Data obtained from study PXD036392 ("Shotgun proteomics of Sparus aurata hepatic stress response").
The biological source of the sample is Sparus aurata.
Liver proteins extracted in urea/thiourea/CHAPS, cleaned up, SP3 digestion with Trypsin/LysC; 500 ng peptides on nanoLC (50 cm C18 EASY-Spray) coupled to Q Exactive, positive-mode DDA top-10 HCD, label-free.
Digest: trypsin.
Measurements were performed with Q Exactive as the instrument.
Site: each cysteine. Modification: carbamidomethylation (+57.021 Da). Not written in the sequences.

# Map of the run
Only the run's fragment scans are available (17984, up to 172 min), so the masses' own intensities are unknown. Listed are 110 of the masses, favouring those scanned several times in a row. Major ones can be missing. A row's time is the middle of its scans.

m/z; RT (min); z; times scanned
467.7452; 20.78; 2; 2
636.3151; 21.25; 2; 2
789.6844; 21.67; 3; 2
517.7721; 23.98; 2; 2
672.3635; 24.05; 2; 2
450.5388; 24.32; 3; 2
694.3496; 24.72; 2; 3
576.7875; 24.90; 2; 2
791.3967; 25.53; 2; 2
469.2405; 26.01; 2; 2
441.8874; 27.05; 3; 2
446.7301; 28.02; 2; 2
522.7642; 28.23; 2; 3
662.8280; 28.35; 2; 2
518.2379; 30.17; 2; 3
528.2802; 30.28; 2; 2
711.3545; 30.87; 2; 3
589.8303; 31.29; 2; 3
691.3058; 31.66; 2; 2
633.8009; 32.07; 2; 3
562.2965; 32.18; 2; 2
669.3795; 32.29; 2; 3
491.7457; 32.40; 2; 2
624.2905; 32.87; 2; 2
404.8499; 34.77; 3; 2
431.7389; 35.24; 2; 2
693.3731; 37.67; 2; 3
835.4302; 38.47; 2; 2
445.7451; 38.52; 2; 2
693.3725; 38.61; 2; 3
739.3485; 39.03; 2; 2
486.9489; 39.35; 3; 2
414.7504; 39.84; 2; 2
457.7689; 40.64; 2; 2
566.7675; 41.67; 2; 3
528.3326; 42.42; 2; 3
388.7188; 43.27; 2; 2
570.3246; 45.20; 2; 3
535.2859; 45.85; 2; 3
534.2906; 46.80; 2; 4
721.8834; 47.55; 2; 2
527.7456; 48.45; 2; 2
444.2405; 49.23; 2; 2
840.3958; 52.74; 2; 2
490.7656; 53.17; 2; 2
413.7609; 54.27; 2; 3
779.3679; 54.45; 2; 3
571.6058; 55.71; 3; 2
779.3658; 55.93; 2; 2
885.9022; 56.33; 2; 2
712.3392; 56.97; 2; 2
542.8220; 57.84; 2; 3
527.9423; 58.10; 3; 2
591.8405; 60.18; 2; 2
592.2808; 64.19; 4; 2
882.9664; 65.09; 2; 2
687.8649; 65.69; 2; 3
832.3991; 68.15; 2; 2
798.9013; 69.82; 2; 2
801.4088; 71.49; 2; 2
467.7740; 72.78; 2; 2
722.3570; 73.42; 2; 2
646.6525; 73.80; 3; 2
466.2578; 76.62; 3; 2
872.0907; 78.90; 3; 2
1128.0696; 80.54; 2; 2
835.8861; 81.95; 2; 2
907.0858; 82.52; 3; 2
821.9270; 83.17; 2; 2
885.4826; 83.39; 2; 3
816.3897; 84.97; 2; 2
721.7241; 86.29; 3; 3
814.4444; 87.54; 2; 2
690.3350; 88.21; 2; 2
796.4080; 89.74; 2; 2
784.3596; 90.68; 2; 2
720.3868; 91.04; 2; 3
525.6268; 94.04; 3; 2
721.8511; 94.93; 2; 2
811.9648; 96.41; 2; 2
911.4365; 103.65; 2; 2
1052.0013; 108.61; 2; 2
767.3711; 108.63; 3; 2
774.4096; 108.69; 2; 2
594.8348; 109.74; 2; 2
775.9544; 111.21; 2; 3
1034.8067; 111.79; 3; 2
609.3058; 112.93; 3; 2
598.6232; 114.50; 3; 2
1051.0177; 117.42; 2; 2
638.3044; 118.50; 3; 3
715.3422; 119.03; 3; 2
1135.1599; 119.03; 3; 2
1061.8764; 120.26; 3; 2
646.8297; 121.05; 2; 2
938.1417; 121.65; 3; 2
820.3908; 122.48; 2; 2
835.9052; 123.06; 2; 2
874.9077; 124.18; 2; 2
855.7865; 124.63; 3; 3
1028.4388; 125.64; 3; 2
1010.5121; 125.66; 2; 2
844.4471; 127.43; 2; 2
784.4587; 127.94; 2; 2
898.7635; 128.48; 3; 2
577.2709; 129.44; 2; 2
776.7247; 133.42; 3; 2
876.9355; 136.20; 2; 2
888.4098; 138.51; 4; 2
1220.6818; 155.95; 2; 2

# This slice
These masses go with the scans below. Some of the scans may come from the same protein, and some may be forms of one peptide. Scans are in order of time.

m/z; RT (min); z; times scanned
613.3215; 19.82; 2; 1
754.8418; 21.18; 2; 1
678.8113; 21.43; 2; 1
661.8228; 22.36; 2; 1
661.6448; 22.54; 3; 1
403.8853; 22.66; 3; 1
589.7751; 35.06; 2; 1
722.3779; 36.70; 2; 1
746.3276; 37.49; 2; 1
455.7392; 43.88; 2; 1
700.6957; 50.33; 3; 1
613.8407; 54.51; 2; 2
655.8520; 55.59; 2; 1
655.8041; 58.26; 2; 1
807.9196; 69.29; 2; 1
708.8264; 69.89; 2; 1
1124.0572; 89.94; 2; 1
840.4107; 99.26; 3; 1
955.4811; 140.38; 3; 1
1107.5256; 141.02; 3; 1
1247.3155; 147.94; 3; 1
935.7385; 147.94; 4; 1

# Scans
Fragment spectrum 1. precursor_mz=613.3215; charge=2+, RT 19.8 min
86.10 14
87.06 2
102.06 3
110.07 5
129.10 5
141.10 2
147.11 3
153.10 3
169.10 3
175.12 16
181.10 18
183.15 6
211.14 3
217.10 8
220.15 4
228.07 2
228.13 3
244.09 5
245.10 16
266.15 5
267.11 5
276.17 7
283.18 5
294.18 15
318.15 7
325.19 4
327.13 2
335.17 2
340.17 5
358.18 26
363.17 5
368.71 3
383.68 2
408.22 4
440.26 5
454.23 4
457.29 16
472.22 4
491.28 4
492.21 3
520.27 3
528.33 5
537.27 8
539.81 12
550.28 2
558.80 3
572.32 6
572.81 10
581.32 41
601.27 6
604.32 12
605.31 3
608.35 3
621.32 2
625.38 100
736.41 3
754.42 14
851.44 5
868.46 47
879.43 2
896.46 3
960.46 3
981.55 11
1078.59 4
Match: M[Oxidation]PINEPAPGKR
Confidence in the match: almost certain, 99%
Also possible: -
Source protein: 4-hydroxyphenylpyruvate dioxygenase (hpda, A0A671TRB6)
Peak identities: y6+ at 625.38, y8+ at 868.46, precursor-CH4SO++ at 581.32, b3+ at 358.18, b2-CH4SO+ at 181.10, y4+ at 457.29, y1+ at 175.12, b2+ at 245.10, b3-CH4SO+ at 294.18, immonium L/I at 86.10, y7+ at 754.42, precursor-H2O++ at 604.32, y10++ at 539.81, y9+ at 981.55, b5-CH4SO+ at 537.27, a2+ at 217.10, b5+ at 601.27, internal PI-CO at 183.15, internal PAP at 266.15, y5+ at 528.33, y8-NH3+ at 851.44, internal PGK at 283.18, y4-NH3+ at 440.26, internal NE at 244.09, b3-H2O+ at 340.17, b4-CH4SO+ at 408.22, internal PIN at 325.19, b4+ at 472.22, internal PINE at 454.23, y9++ at 491.28, y10+ at 1078.59, y7-H2O++ at 368.71, immonium E at 102.06, y7-H2O+ at 736.41, internal PI at 211.14, internal IN at 228.13, internal PA at 169.10, y6-NH3+ at 608.35, immonium N at 87.06, internal PA-CO at 141.10

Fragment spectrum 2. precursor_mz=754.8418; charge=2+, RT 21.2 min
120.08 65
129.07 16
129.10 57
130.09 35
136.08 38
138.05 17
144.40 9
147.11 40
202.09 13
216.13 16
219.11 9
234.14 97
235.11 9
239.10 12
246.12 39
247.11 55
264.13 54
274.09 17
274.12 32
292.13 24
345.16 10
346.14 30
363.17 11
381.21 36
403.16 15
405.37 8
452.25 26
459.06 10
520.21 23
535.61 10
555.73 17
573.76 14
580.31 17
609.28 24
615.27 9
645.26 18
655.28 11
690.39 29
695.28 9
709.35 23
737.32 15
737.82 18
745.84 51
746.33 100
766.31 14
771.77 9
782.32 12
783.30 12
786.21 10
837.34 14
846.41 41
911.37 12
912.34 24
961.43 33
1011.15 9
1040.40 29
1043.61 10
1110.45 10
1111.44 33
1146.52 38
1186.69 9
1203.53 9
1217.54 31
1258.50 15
Match: QYAGQDHEQAFSK
Confidence in the match: almost certain, 99%
Also possible: -
Source protein: Sigma non-opioid intracellular receptor 1 (SIGMAR1, A0A671VYF9)
Peak identities: precursor-NH3++ at 746.33, y2+ at 234.14, immonium F at 120.08, y1-H2O+ at 129.10, a2+ at 264.13, precursor-H2O++ at 745.84, y7+ at 846.41, y1+ at 147.11, y10+ at 1146.52, immonium Y at 136.08, y3+ at 381.21, y1-NH3+ at 130.09, b10-NH3+ at 1111.44, y8+ at 961.43, b2-H2O+ at 274.12, y11+ at 1217.54, b3-NH3+ at 346.14, b9-NH3+ at 1040.40, y4+ at 452.25, b8-NH3+ at 912.34, y11++ at 609.28, b2+ at 292.13, b9-H2O++ at 520.21, y6+ at 709.35, b6-H2O+ at 645.26, y5+ at 580.31, b10-H2O++ at 555.73, internal AG at 129.07, y2-H2O+ at 216.13, b4-NH3+ at 403.16, y10++ at 573.76, b7-H2O+ at 782.32, b7-NH3+ at 783.30, b8-H2O+ at 911.37, b3+ at 363.17, b3-H2O+ at 345.16, b10-H2O+ at 1110.45, internal YA at 235.11, internal AF at 219.11

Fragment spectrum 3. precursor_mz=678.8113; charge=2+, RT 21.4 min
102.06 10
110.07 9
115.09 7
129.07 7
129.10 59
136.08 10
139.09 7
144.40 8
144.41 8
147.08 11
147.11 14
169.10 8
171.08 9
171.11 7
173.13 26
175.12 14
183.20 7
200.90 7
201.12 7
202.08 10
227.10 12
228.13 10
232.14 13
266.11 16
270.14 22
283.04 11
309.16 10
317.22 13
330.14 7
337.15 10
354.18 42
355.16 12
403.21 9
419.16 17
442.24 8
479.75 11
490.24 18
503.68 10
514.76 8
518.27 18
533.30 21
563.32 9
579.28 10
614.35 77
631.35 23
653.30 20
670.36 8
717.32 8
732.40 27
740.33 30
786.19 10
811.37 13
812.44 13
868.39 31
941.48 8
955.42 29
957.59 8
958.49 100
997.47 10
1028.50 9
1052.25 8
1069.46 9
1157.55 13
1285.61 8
Match: SSLNSGASYSGNGR
Confidence in the match: almost certain, 99%
Also possible: -
Source protein: Dolichyl-diphosphooligosaccharide--protein glycosyltransferase subunit STT3B (STT3B, A0A671VNG1)
Peak identities: y9+ at 868.39, y7+ at 740.33, y10+ at 955.42, b3-H2O+ at 270.14, y6+ at 653.30, y5+ at 490.24, y1+ at 175.12, y2+ at 232.14, y8+ at 811.37, a2+ at 147.08, immonium Y at 136.08, y11+ at 1069.46, y4+ at 403.21, internal NSGA at 330.14

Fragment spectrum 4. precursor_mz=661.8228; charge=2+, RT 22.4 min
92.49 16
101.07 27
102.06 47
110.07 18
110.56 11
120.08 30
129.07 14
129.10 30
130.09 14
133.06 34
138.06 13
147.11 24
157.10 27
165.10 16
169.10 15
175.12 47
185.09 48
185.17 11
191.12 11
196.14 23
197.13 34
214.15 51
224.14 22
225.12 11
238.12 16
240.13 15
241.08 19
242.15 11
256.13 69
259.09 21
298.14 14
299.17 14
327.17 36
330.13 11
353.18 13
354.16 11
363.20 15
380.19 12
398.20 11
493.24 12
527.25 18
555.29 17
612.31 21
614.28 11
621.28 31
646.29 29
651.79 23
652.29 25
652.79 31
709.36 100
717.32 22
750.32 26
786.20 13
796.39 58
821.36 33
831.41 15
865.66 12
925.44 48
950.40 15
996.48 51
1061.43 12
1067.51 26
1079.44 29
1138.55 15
Match: SPAAAESPGPPGER
Confidence in the match: almost certain, 99%
Also possible: -
Source protein: Signal-induced proliferation-associated 1 like 1 (SIPA1L1, A0A671WHR5)
Peak identities: y7+ at 709.36, b3+ at 256.13, y8+ at 796.39, y10+ at 996.48, y9+ at 925.44, b2+ at 185.09, immonium E at 102.06, y1+ at 175.12, b4+ at 327.17, a2+ at 157.10, y11+ at 1067.51, y6+ at 612.31, b6+ at 527.25, y5+ at 555.29, b3-H2O+ at 238.12, internal PA at 169.10, internal PAA at 240.13, y12+ at 1138.55, a4+ at 299.17, b5-H2O+ at 380.19, b7+ at 614.28, b5+ at 398.20

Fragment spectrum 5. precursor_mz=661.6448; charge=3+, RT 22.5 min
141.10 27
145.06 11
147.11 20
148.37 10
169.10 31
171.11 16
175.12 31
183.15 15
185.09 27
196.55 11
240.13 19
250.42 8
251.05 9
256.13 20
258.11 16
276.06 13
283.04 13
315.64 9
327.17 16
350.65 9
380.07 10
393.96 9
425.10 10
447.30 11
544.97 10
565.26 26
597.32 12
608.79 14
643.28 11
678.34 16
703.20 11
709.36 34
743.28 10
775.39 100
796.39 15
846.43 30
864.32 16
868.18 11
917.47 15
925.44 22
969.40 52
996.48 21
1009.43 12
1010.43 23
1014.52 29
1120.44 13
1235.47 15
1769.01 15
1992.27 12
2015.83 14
Match: SGATAHGSDGQPAAPISTSDR
Confidence in the match: highly likely, 90%
Also possible: -
Source protein: ubiquitinyl hydrolase 1 (USP19, A0A671VAZ6)
Peak identities: y7+ at 775.39, b11+ at 969.40, y1+ at 175.12, y8+ at 846.43, y10+ at 1014.52, y5+ at 565.26, internal PAA at 240.13, y6+ at 678.34, y9+ at 917.47, b2+ at 145.06
Probably mixed in: SPAAAESPGPPGER/2 at m/z 661.82, with b2+ at 185.09, b3+ at 256.13, b4+ at 327.17, y7+ at 709.36, y8+ at 796.39, y9+ at 925.44

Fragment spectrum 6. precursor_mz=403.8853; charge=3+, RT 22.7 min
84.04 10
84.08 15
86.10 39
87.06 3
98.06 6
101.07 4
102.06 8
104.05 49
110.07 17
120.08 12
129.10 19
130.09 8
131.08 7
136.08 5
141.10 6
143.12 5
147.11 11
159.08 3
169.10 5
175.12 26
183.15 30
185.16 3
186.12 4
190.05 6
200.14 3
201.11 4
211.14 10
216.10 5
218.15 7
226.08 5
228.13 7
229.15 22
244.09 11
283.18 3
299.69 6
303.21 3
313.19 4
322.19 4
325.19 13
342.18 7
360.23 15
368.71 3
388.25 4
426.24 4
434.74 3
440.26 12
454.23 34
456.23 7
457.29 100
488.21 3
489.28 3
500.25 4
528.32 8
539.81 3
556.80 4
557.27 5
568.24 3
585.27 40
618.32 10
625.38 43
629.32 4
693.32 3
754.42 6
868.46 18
Relative to scan 1, this peptide measures about 15.99 Da lighter. The peaks in common include scan 1's y1+, y4+, y5+, y6+, y7+, y8+ and y10++. Moved by the same mass: scan 1's b3+ to 342.18, b4+ to 456.23, b5+ to 585.27.
Match: MPINEPAPGKR
Confidence in the match: almost certain, 99%
Also possible: -
Source protein: 4-hydroxyphenylpyruvate dioxygenase (hpda, A0A671TRB6)
Peak identities: y4+ at 457.29, immonium M at 104.05, y6+ at 625.38, b5+ at 585.27, immonium L/I at 86.10, internal PINE at 454.23, internal PI-CO at 183.15, y1+ at 175.12, y4++ at 229.15, y8+ at 868.46, y3+ at 360.23, immonium K-NH3 at 84.08, internal PIN at 325.19, y4-NH3+ at 440.26, internal NE at 244.09, immonium E-H2O at 84.04, internal PI at 211.14, immonium E at 102.06, y5+ at 528.32, b4+ at 456.23, internal IN at 228.13, b3+ at 342.18, y7+ at 754.42, internal PA-CO at 141.10, internal NE-H2O at 226.08, internal PA at 169.10, a5+ at 557.27, internal NE-CO at 216.10, internal GK at 186.12, y6++ at 313.19, a2+ at 201.11, y8++ at 434.74, y10++ at 539.81, immonium N at 87.06, y7-H2O++ at 368.71, b5-NH3+ at 568.24, internal PGK at 283.18, internal IN-CO at 200.14, y2+ at 303.21

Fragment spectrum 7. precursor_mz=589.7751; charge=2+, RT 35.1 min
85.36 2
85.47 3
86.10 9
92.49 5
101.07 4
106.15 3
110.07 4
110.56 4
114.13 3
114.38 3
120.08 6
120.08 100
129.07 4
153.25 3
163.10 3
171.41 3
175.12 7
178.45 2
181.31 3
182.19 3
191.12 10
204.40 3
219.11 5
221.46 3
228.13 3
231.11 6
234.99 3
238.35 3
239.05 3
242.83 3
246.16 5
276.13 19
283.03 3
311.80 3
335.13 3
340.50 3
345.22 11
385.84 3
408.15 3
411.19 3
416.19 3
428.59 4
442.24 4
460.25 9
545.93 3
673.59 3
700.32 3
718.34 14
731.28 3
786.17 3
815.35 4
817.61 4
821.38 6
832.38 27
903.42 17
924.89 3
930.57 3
Match: GAFANEEDVAR
Confidence in the match: almost certain, 99%
Also possible: -
Source protein: Microsomal glutathione S-transferase 1 (MGST1, A0A671VD98)
Peak identities: immonium F at 120.08, y7+ at 832.38, b3+ at 276.13, y8+ at 903.42, y6+ at 718.34, y3+ at 345.22, internal AF-CO at 191.12, y4+ at 460.25, y1+ at 175.12, y2+ at 246.16, internal AF at 219.11, y7-NH3+ at 815.35, a2+ at 101.07, b2+ at 129.07, y4-H2O+ at 442.24, y6-H2O+ at 700.32

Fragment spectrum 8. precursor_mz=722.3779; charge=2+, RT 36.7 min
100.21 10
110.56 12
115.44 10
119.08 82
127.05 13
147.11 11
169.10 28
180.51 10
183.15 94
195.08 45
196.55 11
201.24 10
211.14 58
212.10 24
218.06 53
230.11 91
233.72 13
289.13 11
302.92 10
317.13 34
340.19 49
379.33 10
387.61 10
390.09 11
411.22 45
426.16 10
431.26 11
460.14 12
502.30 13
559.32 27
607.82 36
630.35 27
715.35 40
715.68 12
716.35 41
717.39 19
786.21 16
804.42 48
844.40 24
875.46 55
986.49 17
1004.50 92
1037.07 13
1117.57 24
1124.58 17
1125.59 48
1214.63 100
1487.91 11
Match: TQPLEASSAGAGNLK
Confidence in the match: almost certain, 99%
Also possible: -
Source protein: Hematopoietic cell-specific Lyn substrate 1 (hcls1, A0A671W328)
Peak identities: y13+ at 1214.63, internal PL-CO at 183.15, y11+ at 1004.50, b2+ at 230.11, internal PL at 211.14, y10+ at 875.46, internal PLE at 340.19, y9+ at 804.42, internal PLEA at 411.22, y13++ at 607.82, y6+ at 559.32, y7+ at 630.35, y12+ at 1117.57, b2-H2O+ at 212.10, y8+ at 717.39, y11-H2O+ at 986.49, y5+ at 502.30, y4+ at 431.26, y1+ at 147.11

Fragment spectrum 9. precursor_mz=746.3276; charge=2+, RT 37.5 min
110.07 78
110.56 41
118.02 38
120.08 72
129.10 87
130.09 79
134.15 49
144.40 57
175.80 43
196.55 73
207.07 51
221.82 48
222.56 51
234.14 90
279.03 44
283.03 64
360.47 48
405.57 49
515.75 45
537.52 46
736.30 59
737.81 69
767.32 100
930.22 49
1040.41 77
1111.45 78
Match: [Gln->pyro-Glu]-QYAGQDHEQAFSK
Confidence in the match: highly likely, 90%
Also possible: -
Source protein: Sigma non-opioid intracellular receptor 1 (SIGMAR1, A0A671VYF9)
Peak identities: y2+ at 234.14, y1-H2O+ at 129.10, y1-NH3+ at 130.09, immonium H at 110.07, b10+ at 1111.45, b9+ at 1040.41, immonium F at 120.08, precursor-NH3++ at 737.81

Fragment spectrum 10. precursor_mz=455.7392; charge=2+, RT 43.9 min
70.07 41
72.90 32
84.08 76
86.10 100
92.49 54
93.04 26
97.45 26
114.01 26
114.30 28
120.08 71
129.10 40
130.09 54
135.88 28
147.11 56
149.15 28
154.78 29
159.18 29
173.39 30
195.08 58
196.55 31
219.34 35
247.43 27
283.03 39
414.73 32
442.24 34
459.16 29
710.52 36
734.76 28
Match: no reliable match

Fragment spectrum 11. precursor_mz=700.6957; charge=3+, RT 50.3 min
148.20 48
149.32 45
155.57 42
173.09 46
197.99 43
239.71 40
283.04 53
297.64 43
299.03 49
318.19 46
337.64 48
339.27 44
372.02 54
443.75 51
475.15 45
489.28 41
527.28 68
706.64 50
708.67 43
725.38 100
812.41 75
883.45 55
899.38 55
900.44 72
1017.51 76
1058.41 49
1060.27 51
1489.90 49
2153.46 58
Match: TARPFGGGSSVVTASPTPDAPK
Confidence in the match: highly likely, 90%
Also possible: -
Source protein: PDZ and LIM domain 5b (PDLIM5, A0A671XU18)
Peak identities: y7+ at 725.38, b11+ at 1017.51, y8+ at 812.41, b10-H2O+ at 900.44, y5+ at 527.28, y9+ at 883.45, b2+ at 173.09

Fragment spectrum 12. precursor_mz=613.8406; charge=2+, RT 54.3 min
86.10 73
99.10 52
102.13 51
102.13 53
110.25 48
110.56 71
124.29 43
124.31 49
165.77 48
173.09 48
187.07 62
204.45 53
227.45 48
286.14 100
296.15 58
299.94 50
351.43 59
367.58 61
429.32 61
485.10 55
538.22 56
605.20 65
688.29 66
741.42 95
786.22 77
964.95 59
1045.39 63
Match: ADVVTPNGLNVK
Confidence in the match: highly likely, 90%
Also possible: -
Source protein: Glycogen [starch] synthase (GYS2, A0A671V7A9)
Peak identities: b3+ at 286.14, y7+ at 741.42, immonium L/I at 86.10, b2+ at 187.07

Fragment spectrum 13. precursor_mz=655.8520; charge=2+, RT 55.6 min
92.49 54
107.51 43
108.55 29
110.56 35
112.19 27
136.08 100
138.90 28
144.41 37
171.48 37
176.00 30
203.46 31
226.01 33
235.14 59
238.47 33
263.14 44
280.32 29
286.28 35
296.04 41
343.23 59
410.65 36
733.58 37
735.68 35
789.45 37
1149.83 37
Match: VYSATPSYVPVK
Confidence in the match: highly likely, 90%
Also possible: -
Source protein: Complement component 5 (c5, A0A671TKG8)
Peak identities: immonium Y at 136.08, y3+ at 343.23, a2+ at 235.14, b2+ at 263.14, y7+ at 789.45

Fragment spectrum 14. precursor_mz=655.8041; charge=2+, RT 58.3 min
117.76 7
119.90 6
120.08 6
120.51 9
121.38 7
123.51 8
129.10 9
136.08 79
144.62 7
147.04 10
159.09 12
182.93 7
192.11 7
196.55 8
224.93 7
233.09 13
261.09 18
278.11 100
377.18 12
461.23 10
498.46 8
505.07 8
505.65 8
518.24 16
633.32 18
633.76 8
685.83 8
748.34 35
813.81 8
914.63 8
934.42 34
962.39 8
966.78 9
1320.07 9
Match: YNVWDTAGQEK
Confidence in the match: almost certain, 99%
Also possible: -
Source protein: GTP-binding nuclear protein Ran (RAN, A0A671V8D0)
Peak identities: b2+ at 278.11, immonium Y at 136.08, y7+ at 748.34, y8+ at 934.42, y6+ at 633.32, b2-NH3+ at 261.09, immonium W at 159.09, b3+ at 377.18, y4+ at 461.23, y1-H2O+ at 129.10

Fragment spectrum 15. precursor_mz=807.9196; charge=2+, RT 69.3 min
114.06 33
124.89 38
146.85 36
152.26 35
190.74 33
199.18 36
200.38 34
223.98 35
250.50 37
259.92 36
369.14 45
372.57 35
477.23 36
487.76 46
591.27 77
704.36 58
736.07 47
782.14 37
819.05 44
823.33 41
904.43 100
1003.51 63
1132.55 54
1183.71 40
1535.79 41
Match: LLQQEVEAINGSADK
Confidence in the match: highly likely, 90%
Also possible: -
Source protein: Tripartite motif-containing protein 16-like (A0A671WNZ0)
Peak identities: y9+ at 904.43, y6+ at 591.27, y10+ at 1003.51, y7+ at 704.36, y11+ at 1132.55, y5+ at 477.23, a2+ at 199.18

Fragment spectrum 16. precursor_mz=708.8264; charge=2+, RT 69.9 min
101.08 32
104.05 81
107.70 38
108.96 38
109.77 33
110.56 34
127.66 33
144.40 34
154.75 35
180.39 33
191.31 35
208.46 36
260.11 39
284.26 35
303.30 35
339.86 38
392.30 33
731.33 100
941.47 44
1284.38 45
Match: MQSEPIPEGWDK
Confidence in the match: highly likely, 90%
Also possible: -
Source protein: Zgc:136472 (zgc:136472, A0A671XCP7)
Peak identities: y6+ at 731.33, immonium M at 104.05, y8+ at 941.47, b2+ at 260.11

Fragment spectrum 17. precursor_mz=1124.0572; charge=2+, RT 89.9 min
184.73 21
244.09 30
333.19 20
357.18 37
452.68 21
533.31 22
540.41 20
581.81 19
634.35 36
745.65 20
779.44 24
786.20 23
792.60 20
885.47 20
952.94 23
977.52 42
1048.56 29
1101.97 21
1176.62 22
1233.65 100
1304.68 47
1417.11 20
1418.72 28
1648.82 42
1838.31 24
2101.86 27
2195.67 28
Match: IDQLETENAGQATELTSLGTR
Confidence in the match: more likely than not, 75%
Also possible: none of these, less likely, 25%
Peak identities: y12+ at 1233.65, y13+ at 1304.68, y16+ at 1648.82, y9+ at 977.52, b3+ at 357.18, y6+ at 634.35, internal DQ at 244.09, y10+ at 1048.56, y14+ at 1418.72, y11+ at 1176.62, y5+ at 533.31, y3+ at 333.19

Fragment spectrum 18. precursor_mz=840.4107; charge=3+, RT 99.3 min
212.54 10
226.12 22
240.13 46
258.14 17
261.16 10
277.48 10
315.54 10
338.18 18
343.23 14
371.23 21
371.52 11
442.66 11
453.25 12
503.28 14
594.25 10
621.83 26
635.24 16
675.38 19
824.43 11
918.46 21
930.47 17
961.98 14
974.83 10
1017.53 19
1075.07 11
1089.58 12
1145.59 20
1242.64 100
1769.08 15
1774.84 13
Match: SSCSNVVSSAQGLPGAVQDQLTSAR
Confidence in the match: highly likely, 90%
Also possible: -
Source protein: Perilipin (plin3, A0A671XBN6)
Peak identities: y12+ at 1242.64, y12++ at 621.83, internal PGA at 226.12, y8+ at 918.46, y11+ at 1145.59, y6+ at 675.38, y9+ at 1017.53, b6+ at 635.24, internal PGAVQ at 453.25

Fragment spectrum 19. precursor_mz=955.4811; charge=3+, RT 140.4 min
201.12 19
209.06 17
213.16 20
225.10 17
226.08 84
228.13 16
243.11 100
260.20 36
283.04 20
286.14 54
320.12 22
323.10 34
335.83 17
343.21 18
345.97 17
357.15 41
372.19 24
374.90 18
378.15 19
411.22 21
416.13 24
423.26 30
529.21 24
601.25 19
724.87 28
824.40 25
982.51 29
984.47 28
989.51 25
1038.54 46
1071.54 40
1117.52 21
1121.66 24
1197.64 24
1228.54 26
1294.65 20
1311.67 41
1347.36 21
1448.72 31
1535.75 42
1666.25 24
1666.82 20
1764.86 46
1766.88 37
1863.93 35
Match: NQNFDGIVLVTQSHDTLTSELEYLK
Confidence in the match: highly likely, 90%
Also possible: -
Source protein: Zgc:152830 (zgc:152830, A0A671U9K6)
Peak identities: b2+ at 243.11, b2-NH3+ at 226.08, internal DGI at 286.14, y15+ at 1764.86, y18++ at 1038.54, y13+ at 1535.75, b3+ at 357.15, y11+ at 1311.67, y2+ at 260.20, y16+ at 1863.93, y12+ at 1448.72, y3+ at 423.26, y8+ at 982.51, y12++ at 724.87, b9-NH3+ at 984.47, internal FDG at 320.12, y11-NH3+ at 1294.65, internal IV at 213.16, internal VT at 201.12, b2-H2O+ at 225.10

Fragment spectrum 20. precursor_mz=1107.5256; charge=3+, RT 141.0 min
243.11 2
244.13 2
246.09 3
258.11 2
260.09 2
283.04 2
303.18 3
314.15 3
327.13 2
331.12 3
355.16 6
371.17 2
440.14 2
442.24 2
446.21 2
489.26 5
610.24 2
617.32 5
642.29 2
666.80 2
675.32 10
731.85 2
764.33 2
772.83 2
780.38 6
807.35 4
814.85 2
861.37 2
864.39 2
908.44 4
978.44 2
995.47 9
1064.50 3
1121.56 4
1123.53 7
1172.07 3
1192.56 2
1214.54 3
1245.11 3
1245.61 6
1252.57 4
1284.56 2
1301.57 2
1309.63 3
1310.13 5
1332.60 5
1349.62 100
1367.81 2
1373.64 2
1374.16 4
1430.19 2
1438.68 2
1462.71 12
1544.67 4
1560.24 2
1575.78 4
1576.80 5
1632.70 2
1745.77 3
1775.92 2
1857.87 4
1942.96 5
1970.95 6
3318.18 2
Match: AHHSSHLGQQEHLKPGQDHNAMQRMMSAR at M+1
Confidence in the match: about even, 60%
Also possible: none of these, about even, 40%
Source protein: Upstream transcription factor family member 3 (USF3, A0A671W8J6), if the peptide is right
Peak identities: b12+ at 1349.62, b13+ at 1462.71, b12++ at 675.32, y17+ at 1970.95, y11+ at 1332.60, y16+ at 1857.87, y9-NH3+ at 1064.50, y14+ at 1632.70, y11++ at 666.80, b13++ at 731.85, internal QE at 258.11

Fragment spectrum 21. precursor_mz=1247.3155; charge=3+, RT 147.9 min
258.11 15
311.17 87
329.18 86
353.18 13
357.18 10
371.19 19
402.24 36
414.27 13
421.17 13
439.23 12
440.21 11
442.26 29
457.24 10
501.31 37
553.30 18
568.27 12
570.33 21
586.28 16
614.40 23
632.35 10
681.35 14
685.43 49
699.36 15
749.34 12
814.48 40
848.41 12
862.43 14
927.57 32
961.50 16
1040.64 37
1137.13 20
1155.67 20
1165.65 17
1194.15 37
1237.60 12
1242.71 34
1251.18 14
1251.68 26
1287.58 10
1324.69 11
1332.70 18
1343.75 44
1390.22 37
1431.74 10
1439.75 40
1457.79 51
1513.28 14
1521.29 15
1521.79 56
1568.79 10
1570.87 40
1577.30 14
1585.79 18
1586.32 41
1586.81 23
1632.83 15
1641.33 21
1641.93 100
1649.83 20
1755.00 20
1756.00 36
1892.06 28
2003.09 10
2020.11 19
Match: ISQIQEYVDYNGGPGVQHIALNTSDIIEAIVNLR
Confidence in the match: almost certain, 99%
Also possible: -
Source protein: 4-hydroxyphenylpyruvate dioxygenase (hpda, A0A671TRB6)
Peak identities: y15+ at 1641.93, b3-H2O+ at 311.17, b3+ at 329.18, y13+ at 1457.79, y6+ at 685.43, y12+ at 1343.75, y7+ at 814.48, y27++ at 1439.75, y14+ at 1570.87, y9+ at 1040.64, y26++ at 1390.22, y4+ at 501.31, y23++ at 1194.15, y16+ M+1 at 1756.00, y3+ at 402.24, y11+ at 1242.71, y8+ at 927.57, b4+ at 442.26, y17+ at 1892.06, y24++ M+1 at 1251.68, y5+ at 614.40, y30-NH3++ at 1641.33, b5+ at 570.33, y21++ at 1137.13, y30++ at 1649.83, y10+ at 1155.67, y16+ at 1755.00, y18+ at 2020.11, internal IQE at 371.19, y25++ at 1332.70, y29++ at 1585.79, b5-NH3+ at 553.30, y22++ at 1165.65, b8+ at 961.50, internal QE at 258.11, b6+ at 699.36, y28++ at 1521.29, b6-H2O+ at 681.35, b7+ at 862.43, y24++ at 1251.18, y29-NH3++ at 1577.30, a4+ at 414.27, internal IQE-H2O at 353.18, internal QEY at 421.17, internal PGVQHI at 632.35, internal SQIQ at 457.24, y18-NH3+ at 2003.09

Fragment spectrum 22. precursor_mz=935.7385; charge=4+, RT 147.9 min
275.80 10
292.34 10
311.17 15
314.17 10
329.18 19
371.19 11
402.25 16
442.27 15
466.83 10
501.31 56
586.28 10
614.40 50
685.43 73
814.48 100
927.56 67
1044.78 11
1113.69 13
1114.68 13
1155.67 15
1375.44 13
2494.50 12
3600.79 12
Same neutral mass as scan 21, in a different charge state and at about the same time. The peaks in common include scan 21's b4+, y3+, y4+, y5+, y6+, y7+, y8+ and y10+.
Match: ISQIQEYVDYNGGPGVQHIALNTSDIIEAIVNLR
Confidence in the match: highly likely, 90%
Also possible: -
Source protein: 4-hydroxyphenylpyruvate dioxygenase (hpda, A0A671TRB6)
Peak identities: y7+ at 814.48, y6+ at 685.43, y8+ at 927.56, y4+ at 501.31, y5+ at 614.40, b3+ at 329.18, y3+ at 402.25, y10+ at 1155.67, b4+ at 442.27, b3-H2O+ at 311.17, internal IQE at 371.19, internal IEA at 314.17

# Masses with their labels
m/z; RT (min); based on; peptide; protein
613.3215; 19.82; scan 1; M[Oxidation]PINEPAPGKR; hpda
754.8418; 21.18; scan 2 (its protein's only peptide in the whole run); QYAGQDHEQAFSK; SIGMAR1 (rests on one peptide)
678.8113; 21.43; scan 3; SSLNSGASYSGNGR; STT3B
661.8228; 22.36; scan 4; SPAAAESPGPPGER; SIPA1L1
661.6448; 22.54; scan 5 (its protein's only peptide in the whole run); SGATAHGSDGQPAAPISTSDR; USP19 (rests on one peptide)
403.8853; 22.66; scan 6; MPINEPAPGKR; hpda
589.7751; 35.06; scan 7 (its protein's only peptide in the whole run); GAFANEEDVAR; MGST1 (rests on one peptide)
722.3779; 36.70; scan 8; TQPLEASSAGAGNLK; hcls1
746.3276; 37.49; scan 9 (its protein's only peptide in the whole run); [Gln->pyro-Glu]-QYAGQDHEQAFSK; SIGMAR1 (rests on one peptide)
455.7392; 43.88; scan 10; unknown; -
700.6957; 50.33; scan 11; TARPFGGGSSVVTASPTPDAPK; PDLIM5
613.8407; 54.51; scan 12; ADVVTPNGLNVK; GYS2
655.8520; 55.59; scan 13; VYSATPSYVPVK; Complement component 5 (A0A671TKG8)
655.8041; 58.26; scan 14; YNVWDTAGQEK; RAN
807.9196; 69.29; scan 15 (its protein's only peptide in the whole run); LLQQEVEAINGSADK; Tripartite motif-containing protein 16-like (A0A671WNZ0) (rests on one peptide)
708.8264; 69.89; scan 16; MQSEPIPEGWDK; Zgc:136472 (A0A671XCP7)
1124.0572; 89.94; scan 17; IDQLETENAGQATELTSLGTR (uncertain); -
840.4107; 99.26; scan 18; SSCSNVVSSAQGLPGAVQDQLTSAR; plin3
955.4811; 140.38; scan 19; NQNFDGIVLVTQSHDTLTSELEYLK; Zgc:152830 (A0A671U9K6)
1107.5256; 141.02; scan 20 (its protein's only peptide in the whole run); AHHSSHLGQQEHLKPGQDHNAMQRMMSAR at M+1 (uncertain); USF3, if the peptide is right (rests on one peptide)
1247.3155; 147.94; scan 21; ISQIQEYVDYNGGPGVQHIALNTSDIIEAIVNLR; hpda
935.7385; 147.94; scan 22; ISQIQEYVDYNGGPGVQHIALNTSDIIEAIVNLR; hpda

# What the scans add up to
- Scans 1, 6, 21 and 22: 2 peptides of 4-hydroxyphenylpyruvate dioxygenase (hpda, A0A671TRB6). These scans cover residues 239-283 of its 395 residues.